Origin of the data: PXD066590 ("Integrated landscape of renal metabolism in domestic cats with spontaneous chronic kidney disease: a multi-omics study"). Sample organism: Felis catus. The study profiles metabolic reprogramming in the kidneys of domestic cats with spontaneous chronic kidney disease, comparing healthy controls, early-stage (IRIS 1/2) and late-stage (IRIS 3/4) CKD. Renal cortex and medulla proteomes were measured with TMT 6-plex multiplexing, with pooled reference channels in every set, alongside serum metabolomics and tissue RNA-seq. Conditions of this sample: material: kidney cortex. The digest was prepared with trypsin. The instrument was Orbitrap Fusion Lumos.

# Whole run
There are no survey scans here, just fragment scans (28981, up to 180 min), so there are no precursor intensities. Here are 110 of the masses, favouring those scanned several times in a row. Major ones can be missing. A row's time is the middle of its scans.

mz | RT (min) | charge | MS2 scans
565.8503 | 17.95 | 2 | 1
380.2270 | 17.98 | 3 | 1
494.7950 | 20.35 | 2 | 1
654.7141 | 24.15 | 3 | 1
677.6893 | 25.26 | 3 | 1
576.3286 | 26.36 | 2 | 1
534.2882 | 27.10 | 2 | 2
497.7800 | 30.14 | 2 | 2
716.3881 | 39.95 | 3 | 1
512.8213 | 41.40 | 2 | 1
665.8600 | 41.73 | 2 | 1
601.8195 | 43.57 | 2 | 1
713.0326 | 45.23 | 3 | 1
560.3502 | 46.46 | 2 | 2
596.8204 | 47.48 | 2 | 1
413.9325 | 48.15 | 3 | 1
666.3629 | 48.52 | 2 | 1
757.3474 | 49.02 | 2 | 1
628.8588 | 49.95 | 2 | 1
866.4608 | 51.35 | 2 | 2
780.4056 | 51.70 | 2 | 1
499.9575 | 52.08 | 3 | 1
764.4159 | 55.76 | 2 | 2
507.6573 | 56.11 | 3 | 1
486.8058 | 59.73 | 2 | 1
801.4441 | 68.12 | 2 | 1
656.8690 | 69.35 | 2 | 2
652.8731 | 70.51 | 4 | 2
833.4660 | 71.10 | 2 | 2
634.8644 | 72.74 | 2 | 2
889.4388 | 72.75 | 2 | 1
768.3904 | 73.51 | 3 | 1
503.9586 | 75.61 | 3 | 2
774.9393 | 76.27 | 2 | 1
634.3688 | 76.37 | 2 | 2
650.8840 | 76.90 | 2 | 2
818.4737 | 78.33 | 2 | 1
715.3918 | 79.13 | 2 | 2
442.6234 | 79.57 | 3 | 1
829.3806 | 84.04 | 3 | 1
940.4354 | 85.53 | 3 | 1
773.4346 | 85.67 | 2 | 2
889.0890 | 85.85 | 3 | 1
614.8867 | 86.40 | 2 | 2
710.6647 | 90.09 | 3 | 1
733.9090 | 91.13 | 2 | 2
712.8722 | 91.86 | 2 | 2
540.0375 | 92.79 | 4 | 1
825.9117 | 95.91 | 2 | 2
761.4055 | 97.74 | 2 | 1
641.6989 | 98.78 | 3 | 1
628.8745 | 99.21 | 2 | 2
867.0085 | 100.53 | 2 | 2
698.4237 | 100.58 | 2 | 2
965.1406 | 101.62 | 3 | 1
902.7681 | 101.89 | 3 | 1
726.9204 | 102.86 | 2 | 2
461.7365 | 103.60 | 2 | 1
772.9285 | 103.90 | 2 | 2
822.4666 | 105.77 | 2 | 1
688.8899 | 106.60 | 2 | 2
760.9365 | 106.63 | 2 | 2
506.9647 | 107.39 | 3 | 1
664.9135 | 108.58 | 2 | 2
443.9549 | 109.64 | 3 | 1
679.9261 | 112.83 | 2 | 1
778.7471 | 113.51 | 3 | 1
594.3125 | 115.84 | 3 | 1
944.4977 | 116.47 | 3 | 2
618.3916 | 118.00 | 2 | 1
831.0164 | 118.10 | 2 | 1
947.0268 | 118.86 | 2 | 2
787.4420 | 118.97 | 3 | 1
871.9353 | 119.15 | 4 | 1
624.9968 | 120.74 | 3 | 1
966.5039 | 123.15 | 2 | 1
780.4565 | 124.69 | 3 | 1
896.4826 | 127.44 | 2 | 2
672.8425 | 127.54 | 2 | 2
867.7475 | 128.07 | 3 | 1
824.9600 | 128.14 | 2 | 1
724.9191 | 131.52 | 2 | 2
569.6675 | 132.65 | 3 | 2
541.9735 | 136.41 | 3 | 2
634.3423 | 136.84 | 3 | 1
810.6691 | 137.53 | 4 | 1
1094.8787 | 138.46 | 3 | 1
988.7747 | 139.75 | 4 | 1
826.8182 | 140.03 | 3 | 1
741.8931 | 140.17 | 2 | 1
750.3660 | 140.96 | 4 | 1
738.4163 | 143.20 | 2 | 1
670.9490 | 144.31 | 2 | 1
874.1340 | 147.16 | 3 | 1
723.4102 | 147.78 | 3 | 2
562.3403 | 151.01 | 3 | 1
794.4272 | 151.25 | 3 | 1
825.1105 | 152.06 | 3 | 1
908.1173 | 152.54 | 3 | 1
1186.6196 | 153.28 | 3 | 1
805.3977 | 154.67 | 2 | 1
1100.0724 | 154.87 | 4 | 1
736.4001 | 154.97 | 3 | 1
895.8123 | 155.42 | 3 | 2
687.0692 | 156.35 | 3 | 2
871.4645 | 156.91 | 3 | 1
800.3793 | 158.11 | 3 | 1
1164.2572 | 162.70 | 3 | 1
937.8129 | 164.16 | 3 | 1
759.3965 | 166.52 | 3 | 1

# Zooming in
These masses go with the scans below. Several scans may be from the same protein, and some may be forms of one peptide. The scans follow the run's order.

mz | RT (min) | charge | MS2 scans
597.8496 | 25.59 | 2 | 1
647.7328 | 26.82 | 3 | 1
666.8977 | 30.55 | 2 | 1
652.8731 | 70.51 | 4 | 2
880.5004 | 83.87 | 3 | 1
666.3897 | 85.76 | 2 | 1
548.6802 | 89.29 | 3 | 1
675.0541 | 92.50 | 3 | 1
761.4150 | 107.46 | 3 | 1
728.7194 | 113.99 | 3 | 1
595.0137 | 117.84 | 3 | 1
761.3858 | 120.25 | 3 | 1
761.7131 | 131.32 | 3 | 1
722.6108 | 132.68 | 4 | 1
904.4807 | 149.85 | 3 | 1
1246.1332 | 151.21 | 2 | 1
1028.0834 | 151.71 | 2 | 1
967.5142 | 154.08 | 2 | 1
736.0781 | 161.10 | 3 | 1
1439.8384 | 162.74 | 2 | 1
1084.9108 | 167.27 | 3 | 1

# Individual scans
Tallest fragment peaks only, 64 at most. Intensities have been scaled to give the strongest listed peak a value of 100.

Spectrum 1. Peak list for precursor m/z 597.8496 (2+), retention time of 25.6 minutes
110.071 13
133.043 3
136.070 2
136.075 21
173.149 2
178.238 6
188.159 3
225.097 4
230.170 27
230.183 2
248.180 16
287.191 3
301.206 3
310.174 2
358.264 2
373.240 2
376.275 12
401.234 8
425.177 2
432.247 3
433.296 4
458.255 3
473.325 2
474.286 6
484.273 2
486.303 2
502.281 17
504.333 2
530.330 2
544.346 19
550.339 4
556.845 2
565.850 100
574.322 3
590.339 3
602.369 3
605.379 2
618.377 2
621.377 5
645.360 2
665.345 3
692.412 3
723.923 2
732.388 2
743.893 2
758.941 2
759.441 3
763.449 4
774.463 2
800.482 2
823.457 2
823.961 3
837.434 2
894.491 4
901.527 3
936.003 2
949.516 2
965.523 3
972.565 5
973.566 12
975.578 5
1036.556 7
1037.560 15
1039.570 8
Interpreted peaks: 376.275 y1, 550.339 y3, 621.377 y4, 692.412 y5, 763.449 y6, 894.491 y7, 301.206 b1, 432.247 b2, 574.322 b4, 645.360 b5, 732.388 b6, 358.264 y1-H2O, 230.170 cleaved tag
Candidate: (+229.16)-AMAAASSK(+229.16), probability 0.90

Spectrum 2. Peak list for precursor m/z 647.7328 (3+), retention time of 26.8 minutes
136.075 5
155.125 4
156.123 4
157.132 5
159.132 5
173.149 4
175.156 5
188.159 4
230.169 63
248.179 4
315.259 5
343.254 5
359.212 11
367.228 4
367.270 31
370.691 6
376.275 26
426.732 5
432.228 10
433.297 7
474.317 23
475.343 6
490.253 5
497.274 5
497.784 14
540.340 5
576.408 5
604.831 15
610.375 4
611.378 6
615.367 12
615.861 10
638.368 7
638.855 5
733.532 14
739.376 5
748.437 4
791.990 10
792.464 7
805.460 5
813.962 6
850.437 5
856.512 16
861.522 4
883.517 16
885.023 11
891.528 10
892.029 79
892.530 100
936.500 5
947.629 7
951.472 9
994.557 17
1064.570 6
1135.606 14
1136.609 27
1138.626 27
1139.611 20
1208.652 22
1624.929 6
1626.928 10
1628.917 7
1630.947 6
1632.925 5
Interpreted peaks: 376.275 y1, 733.532 y2, 367.270 y2²⁺, 947.629 y4, 474.317 y4²⁺, 791.990 y7²⁺, 359.212 b1, 994.557 b4, 497.784 b4²⁺, 1208.652 b6, 604.831 b6²⁺, 861.522 b3-H2O, 136.075 Imm-Y, 230.169 cleaved tag
Candidate: (+229.16)-EYK(+229.16)DVDK(+229.16)K(+229.16), probability 0.98

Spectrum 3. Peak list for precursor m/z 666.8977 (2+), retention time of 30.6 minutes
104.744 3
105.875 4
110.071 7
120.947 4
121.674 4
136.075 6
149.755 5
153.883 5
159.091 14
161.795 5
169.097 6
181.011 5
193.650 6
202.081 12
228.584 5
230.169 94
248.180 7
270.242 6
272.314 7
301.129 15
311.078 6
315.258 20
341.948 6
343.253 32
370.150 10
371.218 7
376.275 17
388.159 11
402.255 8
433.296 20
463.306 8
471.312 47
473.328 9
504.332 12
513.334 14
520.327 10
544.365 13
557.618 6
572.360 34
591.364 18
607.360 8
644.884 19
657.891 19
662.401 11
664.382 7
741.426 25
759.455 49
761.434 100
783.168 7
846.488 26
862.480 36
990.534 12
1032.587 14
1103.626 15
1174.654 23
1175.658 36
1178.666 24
Interpreted peaks: 376.275 y1, 463.306 y2, 520.327 y3, 607.360 y4, 664.382 y5, 761.434 y6, 862.480 y7, 990.534 y8, 343.253 b1, 471.312 b2, 572.360 b3, 315.258 a1, 544.365 a3, 657.891 precursor-H2O²⁺, 202.081 int GSG, 230.169 cleaved tag
Candidate: (+229.16)-LQTPGSGSK(+229.16), probability 0.99

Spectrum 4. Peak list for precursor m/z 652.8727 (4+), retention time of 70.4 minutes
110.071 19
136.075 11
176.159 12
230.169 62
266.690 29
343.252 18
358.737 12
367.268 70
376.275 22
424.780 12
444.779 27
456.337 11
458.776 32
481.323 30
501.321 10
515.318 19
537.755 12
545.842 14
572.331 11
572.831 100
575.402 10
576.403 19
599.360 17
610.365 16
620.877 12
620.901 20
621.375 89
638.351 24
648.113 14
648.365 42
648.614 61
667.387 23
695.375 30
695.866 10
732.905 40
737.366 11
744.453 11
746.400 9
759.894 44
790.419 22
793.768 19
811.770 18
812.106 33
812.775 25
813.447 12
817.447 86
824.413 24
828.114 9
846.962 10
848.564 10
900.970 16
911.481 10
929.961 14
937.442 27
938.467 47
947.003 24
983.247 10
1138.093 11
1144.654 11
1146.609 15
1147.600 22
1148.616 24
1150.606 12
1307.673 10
Interpreted peaks: 376.275 y1, 367.268 y2²⁺, 848.564 y3, 424.780 y3²⁺, 481.323 y4²⁺, 545.842 y5²⁺, 610.365 y6²⁺, 667.387 y7²⁺, 732.905 y8²⁺, 790.419 y9²⁺, 846.962 y10²⁺, 911.481 y11²⁺, 947.003 y12²⁺, 358.737 b2²⁺, 458.776 b4²⁺, 515.318 b5²⁺, 1144.654 b6, 572.831 b6²⁺, 638.351 b7²⁺, 695.375 b8²⁺, 759.894 b9²⁺, 824.413 b10²⁺, 938.467 b12²⁺, 929.961 b12-NH3²⁺, 648.365 precursor-H2O⁴⁺, 648.614 precursor-NH3⁴⁺, 230.169 cleaved tag
Candidate: (+229.16)-K(+229.16)EAELDMNEELDK(+229.16)K(+229.16), probability 0.99

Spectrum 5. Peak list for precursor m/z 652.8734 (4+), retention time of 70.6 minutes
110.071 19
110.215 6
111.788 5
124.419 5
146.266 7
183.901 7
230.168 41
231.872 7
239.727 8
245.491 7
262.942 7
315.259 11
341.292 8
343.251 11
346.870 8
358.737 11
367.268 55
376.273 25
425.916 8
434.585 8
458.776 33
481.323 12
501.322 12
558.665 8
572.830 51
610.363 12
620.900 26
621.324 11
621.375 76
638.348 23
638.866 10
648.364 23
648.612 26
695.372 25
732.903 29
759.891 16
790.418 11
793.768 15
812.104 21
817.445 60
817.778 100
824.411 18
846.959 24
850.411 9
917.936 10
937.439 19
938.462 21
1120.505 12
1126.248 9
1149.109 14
Same precursor as scan 4 and at about the same time. The peaks in common include that scan's b12²⁺, y1, y2²⁺, y4²⁺, y6²⁺, y8²⁺, y9²⁺ and y10²⁺.
Interpreted peaks: 376.273 y1, 367.268 y2²⁺, 481.323 y4²⁺, 610.363 y6²⁺, 732.903 y8²⁺, 790.418 y9²⁺, 846.959 y10²⁺, 358.737 b2²⁺, 458.776 b4²⁺, 572.830 b6²⁺, 638.348 b7²⁺, 695.372 b8²⁺, 759.891 b9²⁺, 824.411 b10²⁺, 938.462 b12²⁺, 648.364 precursor-H2O⁴⁺, 648.612 precursor-NH3⁴⁺, 230.168 cleaved tag
Candidate: (+229.16)-K(+229.16)EAELDMNEELDK(+229.16)K(+229.16), probability 0.99

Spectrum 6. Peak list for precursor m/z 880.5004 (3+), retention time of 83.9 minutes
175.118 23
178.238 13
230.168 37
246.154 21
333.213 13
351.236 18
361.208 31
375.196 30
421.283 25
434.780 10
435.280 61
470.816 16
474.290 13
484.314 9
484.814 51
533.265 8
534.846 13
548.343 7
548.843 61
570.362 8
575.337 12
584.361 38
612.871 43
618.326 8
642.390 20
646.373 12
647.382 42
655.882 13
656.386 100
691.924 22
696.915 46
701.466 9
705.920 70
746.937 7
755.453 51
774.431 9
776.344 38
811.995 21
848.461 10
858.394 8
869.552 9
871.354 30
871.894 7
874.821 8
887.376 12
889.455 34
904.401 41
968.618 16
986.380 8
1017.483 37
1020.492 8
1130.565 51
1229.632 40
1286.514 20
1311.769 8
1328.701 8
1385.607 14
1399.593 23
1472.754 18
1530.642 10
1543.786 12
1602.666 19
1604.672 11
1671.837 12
Interpreted peaks: 175.118 y1, 533.265 y4, 776.344 y7, 904.401 y8, 1017.483 y9, 1130.565 y10, 1229.632 y11, 1328.701 y12, 1472.754 y14, 1543.786 y15, 1671.837 y16, 701.466 b2, 351.236 b2²⁺, 869.552 b4, 435.280 b4²⁺, 968.618 b5, 484.814 b5²⁺, 548.843 b6²⁺, 584.361 b7²⁺, 612.871 b8²⁺, 1311.769 b9, 656.386 b9²⁺, 705.920 b10²⁺, 755.453 b11²⁺, 811.995 b12²⁺, 887.376 y8-NH3, 647.382 b9-H2O²⁺, 696.915 b10-H2O²⁺, 746.937 b11-NH3²⁺, 874.821 precursor-NH3³⁺, 230.168 cleaved tag
Candidate: (+229.16)-K(+229.16)NPAVQAGSVVLLQGGEETQR, probability 0.99
Probable co-eluting peptide: (+229.16)-MLTAQDMSYDEAR (2+, m/z 880.41): 246.154 y2, 375.196 y3, 474.290 b2, 575.337 b3, 646.373 b4, 774.431 b5, 871.354 y7, 889.455 b6, 986.380 y8, 1020.492 b7, 1286.514 y11, 1385.607 b10, 1399.593 y12

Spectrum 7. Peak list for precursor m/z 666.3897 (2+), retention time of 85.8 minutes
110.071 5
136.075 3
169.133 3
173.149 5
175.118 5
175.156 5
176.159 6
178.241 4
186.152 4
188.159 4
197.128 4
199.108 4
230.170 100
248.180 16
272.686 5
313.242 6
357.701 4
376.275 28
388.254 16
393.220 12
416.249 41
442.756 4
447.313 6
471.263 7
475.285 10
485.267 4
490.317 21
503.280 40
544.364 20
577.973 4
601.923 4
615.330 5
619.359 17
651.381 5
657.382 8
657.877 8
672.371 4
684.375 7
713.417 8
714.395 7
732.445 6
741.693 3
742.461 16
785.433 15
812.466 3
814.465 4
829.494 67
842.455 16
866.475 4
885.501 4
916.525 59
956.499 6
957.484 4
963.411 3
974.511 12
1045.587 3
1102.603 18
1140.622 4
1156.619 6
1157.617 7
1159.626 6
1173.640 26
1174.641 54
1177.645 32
Interpreted peaks: 376.275 y1, 490.317 y2, 619.359 y3, 732.445 y4, 829.494 y5, 916.525 y6, 416.249 b1, 503.280 b2, 713.417 b4, 842.455 b5, 956.499 b6, 812.466 y5-NH3, 485.267 b2-H2O, 388.254 a1, 475.285 a2, 814.465 a5, 657.382 precursor-H2O²⁺, 657.877 precursor-NH3²⁺, 230.170 cleaved tag
Candidate: (+229.16)-WSPLENK(+229.16), probability 0.99
Probable co-eluting peptide: (+229.16)-QQEVAVGGAALPTPAK(+229.16) (3+, m/z 665.73): 447.313 y2, 544.364 y3, 615.330 b3, 714.395 b4, 742.461 y5, 785.433 b5, 1140.622 b10

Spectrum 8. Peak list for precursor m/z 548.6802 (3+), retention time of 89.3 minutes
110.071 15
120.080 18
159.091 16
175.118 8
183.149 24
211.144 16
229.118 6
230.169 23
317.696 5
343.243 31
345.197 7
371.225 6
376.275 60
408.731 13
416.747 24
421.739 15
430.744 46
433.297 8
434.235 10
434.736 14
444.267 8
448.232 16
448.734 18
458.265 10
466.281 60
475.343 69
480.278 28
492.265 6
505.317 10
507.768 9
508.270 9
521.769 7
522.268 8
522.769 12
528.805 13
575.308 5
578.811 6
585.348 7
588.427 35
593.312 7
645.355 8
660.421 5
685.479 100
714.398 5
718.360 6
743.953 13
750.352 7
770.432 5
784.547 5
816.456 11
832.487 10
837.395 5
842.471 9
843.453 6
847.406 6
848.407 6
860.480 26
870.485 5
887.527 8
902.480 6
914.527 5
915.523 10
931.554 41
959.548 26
Interpreted peaks: 376.275 y1, 475.343 y2, 588.427 y3, 685.479 y4, 343.243 y4²⁺, 784.547 y5, 860.480 b5, 430.744 b5²⁺, 959.548 b6, 480.278 b6²⁺, 528.805 b7²⁺, 585.348 b8²⁺, 645.355 b3-NH3, 842.471 b5-H2O, 843.453 b5-NH3, 421.739 b5-H2O²⁺, 832.487 a5, 931.554 a6, 183.149 int PL-CO, 211.144 int PL, 120.080 Imm-F, 230.169 cleaved tag
Candidate: (+229.16)-REFPTVPLVK(+229.16), probability 0.99

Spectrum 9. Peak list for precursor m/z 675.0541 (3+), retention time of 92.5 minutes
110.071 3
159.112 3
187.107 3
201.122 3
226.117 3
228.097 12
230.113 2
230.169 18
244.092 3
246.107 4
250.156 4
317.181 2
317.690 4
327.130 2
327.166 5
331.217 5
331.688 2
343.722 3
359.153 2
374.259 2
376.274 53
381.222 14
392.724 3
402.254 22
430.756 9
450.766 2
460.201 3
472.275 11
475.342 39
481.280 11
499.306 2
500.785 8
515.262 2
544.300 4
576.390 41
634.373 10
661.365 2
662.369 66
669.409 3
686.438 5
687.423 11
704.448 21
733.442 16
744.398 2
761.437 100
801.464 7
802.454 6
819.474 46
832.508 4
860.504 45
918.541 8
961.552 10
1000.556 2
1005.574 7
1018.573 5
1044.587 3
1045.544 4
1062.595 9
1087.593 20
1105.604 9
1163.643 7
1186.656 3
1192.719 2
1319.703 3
Interpreted peaks: 376.274 y1, 475.342 y2, 576.390 y3, 704.448 y4, 819.474 y5, 918.541 y6, 1005.574 y7, 1062.595 y8, 1163.643 y9, 331.217 b1, 402.254 b2, 499.306 b3, 662.369 b4, 761.437 b5, 860.504 b6, 961.552 b7, 1018.573 b8, 1105.604 b9, 1319.703 b11, 686.438 y4-H2O, 687.423 y4-NH3, 343.722 y4-H2O²⁺, 801.464 y5-H2O, 802.454 y5-NH3, 450.766 y6-H2O²⁺, 1044.587 y8-H2O, 1000.556 b8-H2O, 1087.593 b9-H2O, 1186.656 b10-H2O, 374.259 a2, 634.373 a4, 733.442 a5, 832.508 a6, 159.112 int SV-CO, 187.107 int SV, 201.122 int VT, 228.097 int TGS-H2O, 230.113 int QT, 244.092 int DQ, 246.107 int TGS, 359.153 int GSVD, 230.169 cleaved tag
Candidate: (+229.16)-TAPYVVTGSVDQTVK(+229.16), probability 0.99

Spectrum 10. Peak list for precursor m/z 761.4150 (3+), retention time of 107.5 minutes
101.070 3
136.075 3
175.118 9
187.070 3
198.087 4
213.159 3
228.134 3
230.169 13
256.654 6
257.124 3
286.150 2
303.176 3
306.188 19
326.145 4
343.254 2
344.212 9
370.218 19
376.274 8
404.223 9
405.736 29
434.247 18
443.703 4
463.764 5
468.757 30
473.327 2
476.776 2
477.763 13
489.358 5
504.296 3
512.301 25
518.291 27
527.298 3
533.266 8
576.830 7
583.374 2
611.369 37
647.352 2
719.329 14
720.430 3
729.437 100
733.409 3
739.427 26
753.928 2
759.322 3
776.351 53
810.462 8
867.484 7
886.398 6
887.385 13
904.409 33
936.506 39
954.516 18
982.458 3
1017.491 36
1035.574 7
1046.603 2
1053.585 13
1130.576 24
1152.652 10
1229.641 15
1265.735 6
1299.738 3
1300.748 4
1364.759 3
Against scan 6, the neutral mass is about 357.26 Da lighter. The peaks in common include that scan's y1, y4, y7, y8, y9, y10 and y11. Shifted by that mass: that scan's b2 to 344.212 (b1 here), b4 to 512.301 (b3 here), b5 to 611.369 (b4 here), b9 to 954.516 (b8 here).
Interpreted peaks: 175.118 y1, 303.176 y2, 404.223 y3, 533.266 y4, 719.329 y6, 776.351 y7, 904.409 y8, 1017.491 y9, 1130.576 y10, 1229.641 y11, 344.212 b1, 512.301 b3, 611.369 b4, 739.427 b5, 810.462 b6, 867.484 b7, 954.516 b8, 1053.585 b9, 1152.652 b10, 1265.735 b11, 286.150 y2-NH3, 759.322 y7-NH3, 886.398 y8-H2O, 887.385 y8-NH3, 443.703 y8-H2O²⁺, 936.506 b8-H2O, 1035.574 b9-H2O, 583.374 a4, 187.070 int GE, 213.159 int VL, 228.134 int VQ, 257.124 int QAG, 101.070 Imm-Q, 230.169 cleaved tag
Candidate: (+229.16)-NPAVQAGSVVLLQGGEETQR, probability 0.99

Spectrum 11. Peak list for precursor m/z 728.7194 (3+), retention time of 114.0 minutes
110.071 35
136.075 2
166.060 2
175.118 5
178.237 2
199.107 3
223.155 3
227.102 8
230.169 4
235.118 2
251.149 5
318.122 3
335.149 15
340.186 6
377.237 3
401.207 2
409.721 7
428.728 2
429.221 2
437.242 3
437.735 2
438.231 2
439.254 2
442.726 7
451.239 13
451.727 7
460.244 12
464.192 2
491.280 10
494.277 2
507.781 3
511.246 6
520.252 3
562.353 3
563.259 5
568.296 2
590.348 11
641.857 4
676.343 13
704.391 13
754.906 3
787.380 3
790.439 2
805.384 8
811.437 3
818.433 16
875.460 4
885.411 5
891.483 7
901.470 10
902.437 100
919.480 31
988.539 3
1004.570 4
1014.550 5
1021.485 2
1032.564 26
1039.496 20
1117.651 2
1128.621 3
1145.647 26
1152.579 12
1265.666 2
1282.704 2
Interpreted peaks: 175.118 y1, 335.149 y2, 464.192 y3, 563.259 y4, 676.343 y5, 805.384 y6, 902.437 y7, 451.727 y7²⁺, 1039.496 y8, 520.252 y8²⁺, 1152.579 y9, 1265.666 y10, 377.237 b1, 491.280 b2, 590.348 b3, 704.391 b4, 818.433 b5, 919.480 b6, 1032.564 b7, 1145.647 b8, 1282.704 b9, 641.857 b9²⁺, 754.906 b11²⁺, 318.122 y2-NH3, 787.380 y6-H2O, 885.411 y7-NH3, 1021.485 y8-H2O, 511.246 y8-H2O²⁺, 901.470 b6-H2O, 1014.550 b7-H2O, 1128.621 b8-NH3, 562.353 a3, 790.439 a5, 891.483 a6, 1004.570 a7, 1117.651 a8, 199.107 int PE-CO, 223.155 int LH-CO, 227.102 int PE, 235.118 int HP, 251.149 int LH, 340.186 int PEI, 439.254 int PEIV, 568.296 int PEIVE, 110.071 Imm-H, 230.169 cleaved tag
Candidate: (+229.16)-FNVNNTILHPEIVEC(+57.02)R, probability 0.99

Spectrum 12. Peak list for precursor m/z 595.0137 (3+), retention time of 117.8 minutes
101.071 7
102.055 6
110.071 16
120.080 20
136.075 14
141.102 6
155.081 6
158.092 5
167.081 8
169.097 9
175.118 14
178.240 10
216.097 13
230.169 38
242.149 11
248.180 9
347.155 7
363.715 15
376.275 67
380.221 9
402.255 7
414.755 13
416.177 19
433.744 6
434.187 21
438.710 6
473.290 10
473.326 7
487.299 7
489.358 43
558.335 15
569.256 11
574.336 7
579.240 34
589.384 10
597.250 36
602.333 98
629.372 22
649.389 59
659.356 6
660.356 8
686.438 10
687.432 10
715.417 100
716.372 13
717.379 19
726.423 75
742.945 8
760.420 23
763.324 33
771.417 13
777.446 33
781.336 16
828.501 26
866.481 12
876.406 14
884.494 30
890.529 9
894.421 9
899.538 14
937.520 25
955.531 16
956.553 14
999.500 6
Interpreted peaks: 175.118 y1, 487.299 y4, 558.335 y5, 629.372 y6, 726.423 y7, 363.715 y7²⁺, 884.494 y9, 955.531 y10, 402.255 b2, 473.290 b3, 602.333 b4, 715.417 b5, 828.501 b6, 899.538 b7, 956.553 b8, 158.092 y1-NH3, 866.481 y9-H2O, 433.744 y9-H2O²⁺, 937.520 y10-H2O, 574.336 a4, 141.102 int PA-CO, 169.097 int PA, 242.149 int QL, 101.071 Imm-Q, 102.055 Imm-E, 230.169 cleaved tag
Candidate: (+229.16)-TAAEILAGTPAAAQLR, probability 0.99

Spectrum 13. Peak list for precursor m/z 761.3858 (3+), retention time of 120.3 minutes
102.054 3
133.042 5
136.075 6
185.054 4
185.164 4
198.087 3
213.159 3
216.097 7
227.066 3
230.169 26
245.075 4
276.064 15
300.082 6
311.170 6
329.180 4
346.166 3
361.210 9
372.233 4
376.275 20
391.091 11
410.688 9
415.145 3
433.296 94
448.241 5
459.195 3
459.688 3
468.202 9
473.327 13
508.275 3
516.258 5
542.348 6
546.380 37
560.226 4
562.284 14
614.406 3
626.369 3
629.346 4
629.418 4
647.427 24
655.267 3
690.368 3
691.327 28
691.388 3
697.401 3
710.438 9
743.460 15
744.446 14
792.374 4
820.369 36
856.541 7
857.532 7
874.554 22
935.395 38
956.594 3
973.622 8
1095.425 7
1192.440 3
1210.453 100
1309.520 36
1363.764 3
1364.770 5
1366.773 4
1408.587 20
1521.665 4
Interpreted peaks: 376.275 y1, 433.296 y2, 546.380 y3, 647.427 y4, 874.554 y6, 973.622 y7, 361.210 b1, 448.241 b2, 562.284 b3, 691.327 b4, 820.369 b5, 935.395 b6, 1095.425 b7, 1210.453 b8, 1309.520 b9, 1408.587 b10, 1521.665 b11, 629.418 y4-H2O, 743.460 y5-H2O, 744.446 y5-NH3, 372.233 y5-H2O²⁺, 856.541 y6-H2O, 857.532 y6-NH3, 956.594 y7-NH3, 1192.440 b8-H2O, 792.374 a5, 185.164 int VI-CO, 198.087 int NT-H2O, 213.159 int VI, 216.097 int NT, 227.066 int ED-H2O, 245.075 int ED, 276.064 int DC(+57.02), 311.170 int INT-H2O, 329.180 int INT, 391.091 int DC(+57.02)D, 102.054 Imm-E, 133.042 Imm-C(cam), 230.169 cleaved tag
Candidate: (+229.16)-MSNEEDC(+57.02)DVVINTLGK(+229.16), probability 0.99

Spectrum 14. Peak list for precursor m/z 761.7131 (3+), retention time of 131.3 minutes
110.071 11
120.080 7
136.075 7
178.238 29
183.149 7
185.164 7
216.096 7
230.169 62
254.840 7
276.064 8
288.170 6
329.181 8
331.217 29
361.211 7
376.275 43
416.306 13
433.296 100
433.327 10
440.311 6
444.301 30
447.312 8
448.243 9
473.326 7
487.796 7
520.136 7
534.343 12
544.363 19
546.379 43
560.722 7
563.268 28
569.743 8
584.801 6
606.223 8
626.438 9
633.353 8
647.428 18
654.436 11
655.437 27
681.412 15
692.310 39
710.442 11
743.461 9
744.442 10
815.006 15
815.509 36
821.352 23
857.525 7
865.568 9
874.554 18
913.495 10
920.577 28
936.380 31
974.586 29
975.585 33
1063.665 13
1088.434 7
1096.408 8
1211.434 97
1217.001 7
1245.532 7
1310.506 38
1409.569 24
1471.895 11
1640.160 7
Compared with scan 13, this peptide measures about 0.98 Da heavier. The peaks in common include that scan's b1, b2, y1, y2, y3, y4 and y6. Shifted by that mass: scan 13's b3 to 563.268, b4 to 692.310, b5 to 821.352, b6 to 936.380, b7 to 1096.408.
Interpreted peaks: 376.275 y1, 433.296 y2, 546.379 y3, 647.428 y4, 874.554 y6, 361.211 b1, 448.243 b2, 563.268 b3, 692.310 b4, 821.352 b5, 936.380 b6, 1096.408 b7, 1211.434 b8, 1310.506 b9, 1409.569 b10, 743.461 y5-H2O, 744.442 y5-NH3, 857.525 y6-NH3, 216.096 int NT, 276.064 int DC(+57.02), 329.181 int INT, 520.136 int EDC(+57.02)D, 230.169 cleaved tag
Candidate: (+229.16)-MSN(+0.98)EEDC(+57.02)DVVINTLGK(+229.16), probability 0.99

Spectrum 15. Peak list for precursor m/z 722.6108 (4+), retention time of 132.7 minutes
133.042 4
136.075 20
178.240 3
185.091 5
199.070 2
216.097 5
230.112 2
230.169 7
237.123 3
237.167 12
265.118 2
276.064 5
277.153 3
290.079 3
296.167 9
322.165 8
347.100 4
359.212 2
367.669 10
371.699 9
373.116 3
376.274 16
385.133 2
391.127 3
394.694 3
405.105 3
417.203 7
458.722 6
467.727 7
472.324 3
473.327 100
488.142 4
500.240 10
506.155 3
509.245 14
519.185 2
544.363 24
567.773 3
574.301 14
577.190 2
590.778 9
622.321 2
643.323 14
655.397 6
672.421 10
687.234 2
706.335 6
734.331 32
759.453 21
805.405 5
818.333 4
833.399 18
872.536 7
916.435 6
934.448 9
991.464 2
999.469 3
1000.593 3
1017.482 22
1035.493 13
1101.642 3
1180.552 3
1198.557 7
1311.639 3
Interpreted peaks: 376.274 y1, 473.327 y2, 237.167 y2²⁺, 544.363 y3, 672.421 y4, 759.453 y5, 872.536 y6, 1000.593 y7, 1101.642 y8, 359.212 b1, 574.301 b3, 734.331 b4, 833.399 b5, 934.448 b6, 1035.493 b7, 1198.557 b8, 1311.639 b9, 655.397 y4-NH3, 916.435 b6-H2O, 1017.482 b7-H2O, 1180.552 b8-H2O, 706.335 a4, 805.405 a5, 216.097 int TN, 230.112 int TQ, 237.123 int TY-CO, 265.118 int TY, 276.064 int DC(+57.02), 277.153 int YL, 290.079 int C(+57.02)E, 347.100 int ADC(+57.02), 373.116 int C(+57.02)ET-H2O, 391.127 int C(+57.02)ET, 405.105 int DC(+57.02)E, 506.155 int DC(+57.02)ET, 519.185 int C(+57.02)ETQ, 133.042 Imm-C(cam), 136.075 Imm-Y, 230.169 cleaved tag
Candidate: (+229.16)-ETNC(+57.02)VTTYLADC(+57.02)ETQLSQAPK(+229.16), probability 0.99

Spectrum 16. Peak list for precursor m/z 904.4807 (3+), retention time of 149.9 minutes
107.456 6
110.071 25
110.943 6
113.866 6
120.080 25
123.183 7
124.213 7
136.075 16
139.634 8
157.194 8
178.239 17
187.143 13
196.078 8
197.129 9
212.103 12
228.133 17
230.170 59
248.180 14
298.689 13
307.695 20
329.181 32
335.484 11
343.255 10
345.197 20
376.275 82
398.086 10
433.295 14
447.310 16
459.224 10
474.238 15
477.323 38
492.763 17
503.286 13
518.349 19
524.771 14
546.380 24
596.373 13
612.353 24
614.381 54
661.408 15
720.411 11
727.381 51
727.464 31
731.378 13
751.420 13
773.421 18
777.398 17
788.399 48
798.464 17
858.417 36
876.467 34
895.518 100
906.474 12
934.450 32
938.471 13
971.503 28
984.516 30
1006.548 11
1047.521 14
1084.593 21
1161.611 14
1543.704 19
Interpreted peaks: 376.275 y1, 477.323 y2, 614.381 y3, 307.695 y3²⁺, 727.464 y4, 345.197 b1, 612.353 b4, 727.381 b5, 858.417 b6, 971.503 b7, 1084.593 b8, 1543.704 b13, 596.373 y3-H2O, 298.689 y3-H2O²⁺, 984.516 y16-NH3²⁺, 329.181 int LTN, 110.071 Imm-H, 230.170 cleaved tag
Candidate: (+229.16)-DGPLN(+0.98)MILDDGGDLTNLIHTK(+229.16), probability 0.99

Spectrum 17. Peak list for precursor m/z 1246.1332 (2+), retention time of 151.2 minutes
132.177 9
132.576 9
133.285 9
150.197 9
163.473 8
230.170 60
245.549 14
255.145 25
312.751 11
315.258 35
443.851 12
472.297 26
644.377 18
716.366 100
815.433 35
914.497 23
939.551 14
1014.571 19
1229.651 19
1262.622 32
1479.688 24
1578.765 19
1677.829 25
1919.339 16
Interpreted peaks: 1262.622 y11, 472.297 b2, 716.366 b4, 815.433 b5, 914.497 b6, 1229.651 b9, 255.145 y2-NH3, 315.258 a1, 230.170 cleaved tag
Candidate: (+229.16)-IEEDVVVTDSGMELLTC(+57.02)VPR, probability 0.90

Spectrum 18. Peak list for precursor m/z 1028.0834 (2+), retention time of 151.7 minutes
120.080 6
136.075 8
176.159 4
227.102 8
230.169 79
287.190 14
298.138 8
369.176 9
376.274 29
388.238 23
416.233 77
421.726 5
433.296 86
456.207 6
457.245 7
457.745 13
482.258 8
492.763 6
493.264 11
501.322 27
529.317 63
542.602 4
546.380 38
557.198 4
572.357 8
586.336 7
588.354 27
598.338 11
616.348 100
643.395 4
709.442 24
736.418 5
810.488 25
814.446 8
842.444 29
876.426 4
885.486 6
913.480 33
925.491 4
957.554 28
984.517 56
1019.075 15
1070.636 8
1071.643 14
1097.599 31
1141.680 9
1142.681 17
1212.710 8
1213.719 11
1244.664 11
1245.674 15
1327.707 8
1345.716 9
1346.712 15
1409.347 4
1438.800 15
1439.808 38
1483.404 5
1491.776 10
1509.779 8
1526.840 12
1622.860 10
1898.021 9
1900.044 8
Interpreted peaks: 376.274 y1, 433.296 y2, 546.380 y3, 709.442 y4, 810.488 y5, 957.554 y6, 1070.636 y7, 1141.680 y8, 1212.710 y9, 1438.800 y11, 287.190 b1, 416.233 b2, 529.317 b3, 616.348 b4, 842.444 b6, 913.480 b7, 984.517 b8, 1097.599 b9, 1244.664 b10, 1345.716 b11, 598.338 b4-H2O, 1327.707 b11-H2O, 388.238 a2, 501.322 a3, 588.354 a4, 814.446 a6, 885.486 a7, 227.102 int PE, 298.138 int PEA, 369.176 int PEAA, 482.258 int PEAAL, 120.080 Imm-F, 136.075 Imm-Y, 230.169 cleaved tag, 1071.643 y7 13C, 1142.681 y8 13C, 1213.719 y9 13C, 1245.674 b10 13C, 1346.712 b11 13C, 1439.808 y11 13C
Candidate: (+229.16)-GELSPEAALFTYIGK(+229.16) selected as M+1, probability 0.99

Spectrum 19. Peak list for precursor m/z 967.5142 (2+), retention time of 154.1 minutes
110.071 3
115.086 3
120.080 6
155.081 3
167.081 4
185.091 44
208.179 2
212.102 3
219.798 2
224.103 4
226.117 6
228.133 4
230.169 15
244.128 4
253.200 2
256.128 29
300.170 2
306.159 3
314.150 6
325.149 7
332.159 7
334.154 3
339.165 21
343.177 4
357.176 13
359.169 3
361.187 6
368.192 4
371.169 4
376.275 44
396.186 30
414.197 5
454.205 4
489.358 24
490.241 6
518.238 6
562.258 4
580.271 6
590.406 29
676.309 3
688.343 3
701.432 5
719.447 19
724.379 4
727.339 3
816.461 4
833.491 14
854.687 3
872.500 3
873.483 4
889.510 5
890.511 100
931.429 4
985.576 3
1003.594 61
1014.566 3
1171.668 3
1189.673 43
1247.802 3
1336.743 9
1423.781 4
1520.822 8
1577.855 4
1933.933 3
Interpreted peaks: 376.275 y1, 489.358 y2, 590.406 y3, 719.447 y4, 833.491 y5, 890.511 y6, 1003.594 y7, 1189.673 y8, 1336.743 y9, 1423.781 y10, 1520.822 y11, 1577.855 y12, 185.091 b2, 256.128 b3, 357.176 b4, 414.197 b5, 931.429 b9, 701.432 y4-H2O, 816.461 y5-NH3, 872.500 y6-H2O, 873.483 y6-NH3, 985.576 y7-H2O, 1171.668 y8-H2O, 167.081 b2-H2O, 339.165 b4-H2O, 396.186 b5-H2O, 580.271 b7-H2O, 727.339 b8-H2O, 228.133 a3, 155.081 int GP, 226.117 int AAT-H2O, 244.128 int AAT, 300.170 int WL, 306.159 int FW-CO, 314.150 int PSF-H2O, 332.159 int PSF, 334.154 int FW, 518.238 int PSFW, 688.343 int PSFWLG, 120.080 Imm-F, 230.169 cleaved tag
Candidate: (+42.01)-AAATGPSFWLGNETLK(+229.16), probability 0.99

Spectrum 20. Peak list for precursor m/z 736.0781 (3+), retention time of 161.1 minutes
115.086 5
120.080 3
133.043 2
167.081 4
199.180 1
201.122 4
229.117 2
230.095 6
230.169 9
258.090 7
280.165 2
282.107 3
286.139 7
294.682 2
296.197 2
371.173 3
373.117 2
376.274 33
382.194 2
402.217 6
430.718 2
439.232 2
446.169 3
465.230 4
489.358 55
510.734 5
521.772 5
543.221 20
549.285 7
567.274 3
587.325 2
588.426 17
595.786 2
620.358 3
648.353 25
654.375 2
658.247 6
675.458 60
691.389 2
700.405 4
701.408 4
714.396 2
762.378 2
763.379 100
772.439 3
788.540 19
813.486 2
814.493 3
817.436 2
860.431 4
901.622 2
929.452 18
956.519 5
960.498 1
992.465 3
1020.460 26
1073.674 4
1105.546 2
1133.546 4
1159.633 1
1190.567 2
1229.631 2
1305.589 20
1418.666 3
Interpreted peaks: 376.274 y1, 489.358 y2, 588.426 y3, 675.458 y4, 788.540 y5, 901.622 y6, 1073.674 y8, 402.217 b2, 549.285 b3, 648.353 b4, 763.379 b5, 860.431 b6, 1020.460 b7, 1133.546 b8, 1190.567 b9, 1305.589 b10, 1418.666 b11, 620.358 a4, 992.465 a7, 1105.546 a8, 201.122 int IS, 229.117 int DL, 230.095 int PC(+57.02)-CO, 258.090 int PC(+57.02), 286.139 int LGD, 371.173 int PC(+57.02)L, 373.117 int DPC(+57.02), 446.169 int C(+57.02)LGD, 543.221 int PC(+57.02)LGD, 120.080 Imm-F, 133.043 Imm-C(cam), 230.169 cleaved tag
Candidate: (+229.16)-GDFVDPC(+57.02)LGDLISVLK(+229.16), probability 0.99

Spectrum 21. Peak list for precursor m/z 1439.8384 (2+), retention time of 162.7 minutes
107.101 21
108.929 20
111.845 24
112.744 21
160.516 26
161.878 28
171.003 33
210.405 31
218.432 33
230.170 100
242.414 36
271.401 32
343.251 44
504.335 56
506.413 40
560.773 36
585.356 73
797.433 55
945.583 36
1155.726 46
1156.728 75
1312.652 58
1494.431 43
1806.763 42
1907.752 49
Interpreted peaks: 504.335 y2, 945.583 y6, 1155.726 y8, 343.251 b1, 585.356 b3, 797.433 b5, 1312.652 b10, 230.170 cleaved tag, 1156.728 y8 13C
Candidate: (+229.16)-LQNPDLDSEALLALPLTQLVQK(+229.16) selected as M+1, probability 0.90

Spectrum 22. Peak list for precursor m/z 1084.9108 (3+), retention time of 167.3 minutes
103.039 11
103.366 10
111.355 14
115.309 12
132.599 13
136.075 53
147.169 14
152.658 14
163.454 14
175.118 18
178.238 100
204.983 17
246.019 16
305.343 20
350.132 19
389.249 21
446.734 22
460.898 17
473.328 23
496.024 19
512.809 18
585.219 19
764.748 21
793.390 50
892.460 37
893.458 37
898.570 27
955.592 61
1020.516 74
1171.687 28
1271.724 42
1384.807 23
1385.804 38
Interpreted peaks: 175.118 y1, 389.249 y3, 898.570 y8, 955.592 y9, 1271.724 y12, 1384.807 y13, 793.390 b5, 892.460 b6, 1020.516 b7, 350.132 int YAD, 136.075 Imm-Y, 893.458 b6 13C, 1385.804 y13 13C
Candidate: (+229.16)-YAVDDVQYADEIASVLTSQGPSVLLTLR, probability 0.90

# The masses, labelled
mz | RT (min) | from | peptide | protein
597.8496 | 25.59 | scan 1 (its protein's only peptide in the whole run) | (+229.16)-AMAAASSK(+229.16) | JUN (rests on one peptide)
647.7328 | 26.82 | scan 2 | (+229.16)-EYK(+229.16)DVDK(+229.16)K(+229.16) | CAP1
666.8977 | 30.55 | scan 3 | (+229.16)-LQTPGSGSK(+229.16) | NES
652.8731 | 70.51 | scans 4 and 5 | (+229.16)-K(+229.16)EAELDMNEELDK(+229.16)K(+229.16) | PAFAH1B1
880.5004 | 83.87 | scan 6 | (+229.16)-K(+229.16)NPAVQAGSVVLLQGGEETQR | PEPD
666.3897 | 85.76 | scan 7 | (+229.16)-WSPLENK(+229.16) | Actin-related protein 2/3 complex subunit (A0ABI7WBZ5)
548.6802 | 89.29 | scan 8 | (+229.16)-REFPTVPLVK(+229.16) | UGP2
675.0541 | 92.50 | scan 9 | (+229.16)-TAPYVVTGSVDQTVK(+229.16) | PAFAH1B1
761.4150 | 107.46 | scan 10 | (+229.16)-NPAVQAGSVVLLQGGEETQR | PEPD
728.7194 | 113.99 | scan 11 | (+229.16)-FNVNNTILHPEIVEC(+57.02)R | PEPD
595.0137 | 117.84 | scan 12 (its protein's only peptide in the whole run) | (+229.16)-TAAEILAGTPAAAQLR | NPHS2 (rests on one peptide)
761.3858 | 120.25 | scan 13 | (+229.16)-MSNEEDC(+57.02)DVVINTLGK(+229.16) | PIGR
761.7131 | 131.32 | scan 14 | (+229.16)-MSN(+0.98)EEDC(+57.02)DVVINTLGK(+229.16) | PIGR
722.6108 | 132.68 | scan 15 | (+229.16)-ETNC(+57.02)VTTYLADC(+57.02)ETQLSQAPK(+229.16) | FAAH
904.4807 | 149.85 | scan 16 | (+229.16)-DGPLN(+0.98)MILDDGGDLTNLIHTK(+229.16) | AHCY
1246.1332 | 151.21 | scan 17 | (+229.16)-IEEDVVVTDSGMELLTC(+57.02)VPR | PEPD
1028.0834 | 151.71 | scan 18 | (+229.16)-GELSPEAALFTYIGK(+229.16) selected as M+1 | FAAH
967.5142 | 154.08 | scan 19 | (+42.01)-AAATGPSFWLGNETLK(+229.16) | PEPD
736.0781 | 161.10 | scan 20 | (+229.16)-GDFVDPC(+57.02)LGDLISVLK(+229.16) | FAAH
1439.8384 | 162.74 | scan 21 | (+229.16)-LQNPDLDSEALLALPLTQLVQK(+229.16) selected as M+1 | FAAH
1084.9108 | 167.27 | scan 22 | (+229.16)-YAVDDVQYADEIASVLTSQGPSVLLTLR | PEPD

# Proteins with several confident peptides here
- Scans 4, 5 and 9: 2 peptides of Platelet-activating factor acetylhydrolase IB subunit beta (PAFAH1B1, B0LSW3). These scans cover residues 33-46 and 391-405 of its 410 residues.
- Scans 6, 10, 11, 17, 19 and 22: 6 peptides of Xaa-Pro dipeptidase (PEPD, A0ABI7X461). These scans cover residues 2-17, 36-56, 121-148, 169-184 and 425-444 of its 467 residues.
- Scans 15, 18, 20 and 21: 4 peptides of fatty acid amide hydrolase (FAAH, A0ABI8A8D0). These scans cover residues 149-170, 174-188, 195-215 and 479-494 of its 664 residues.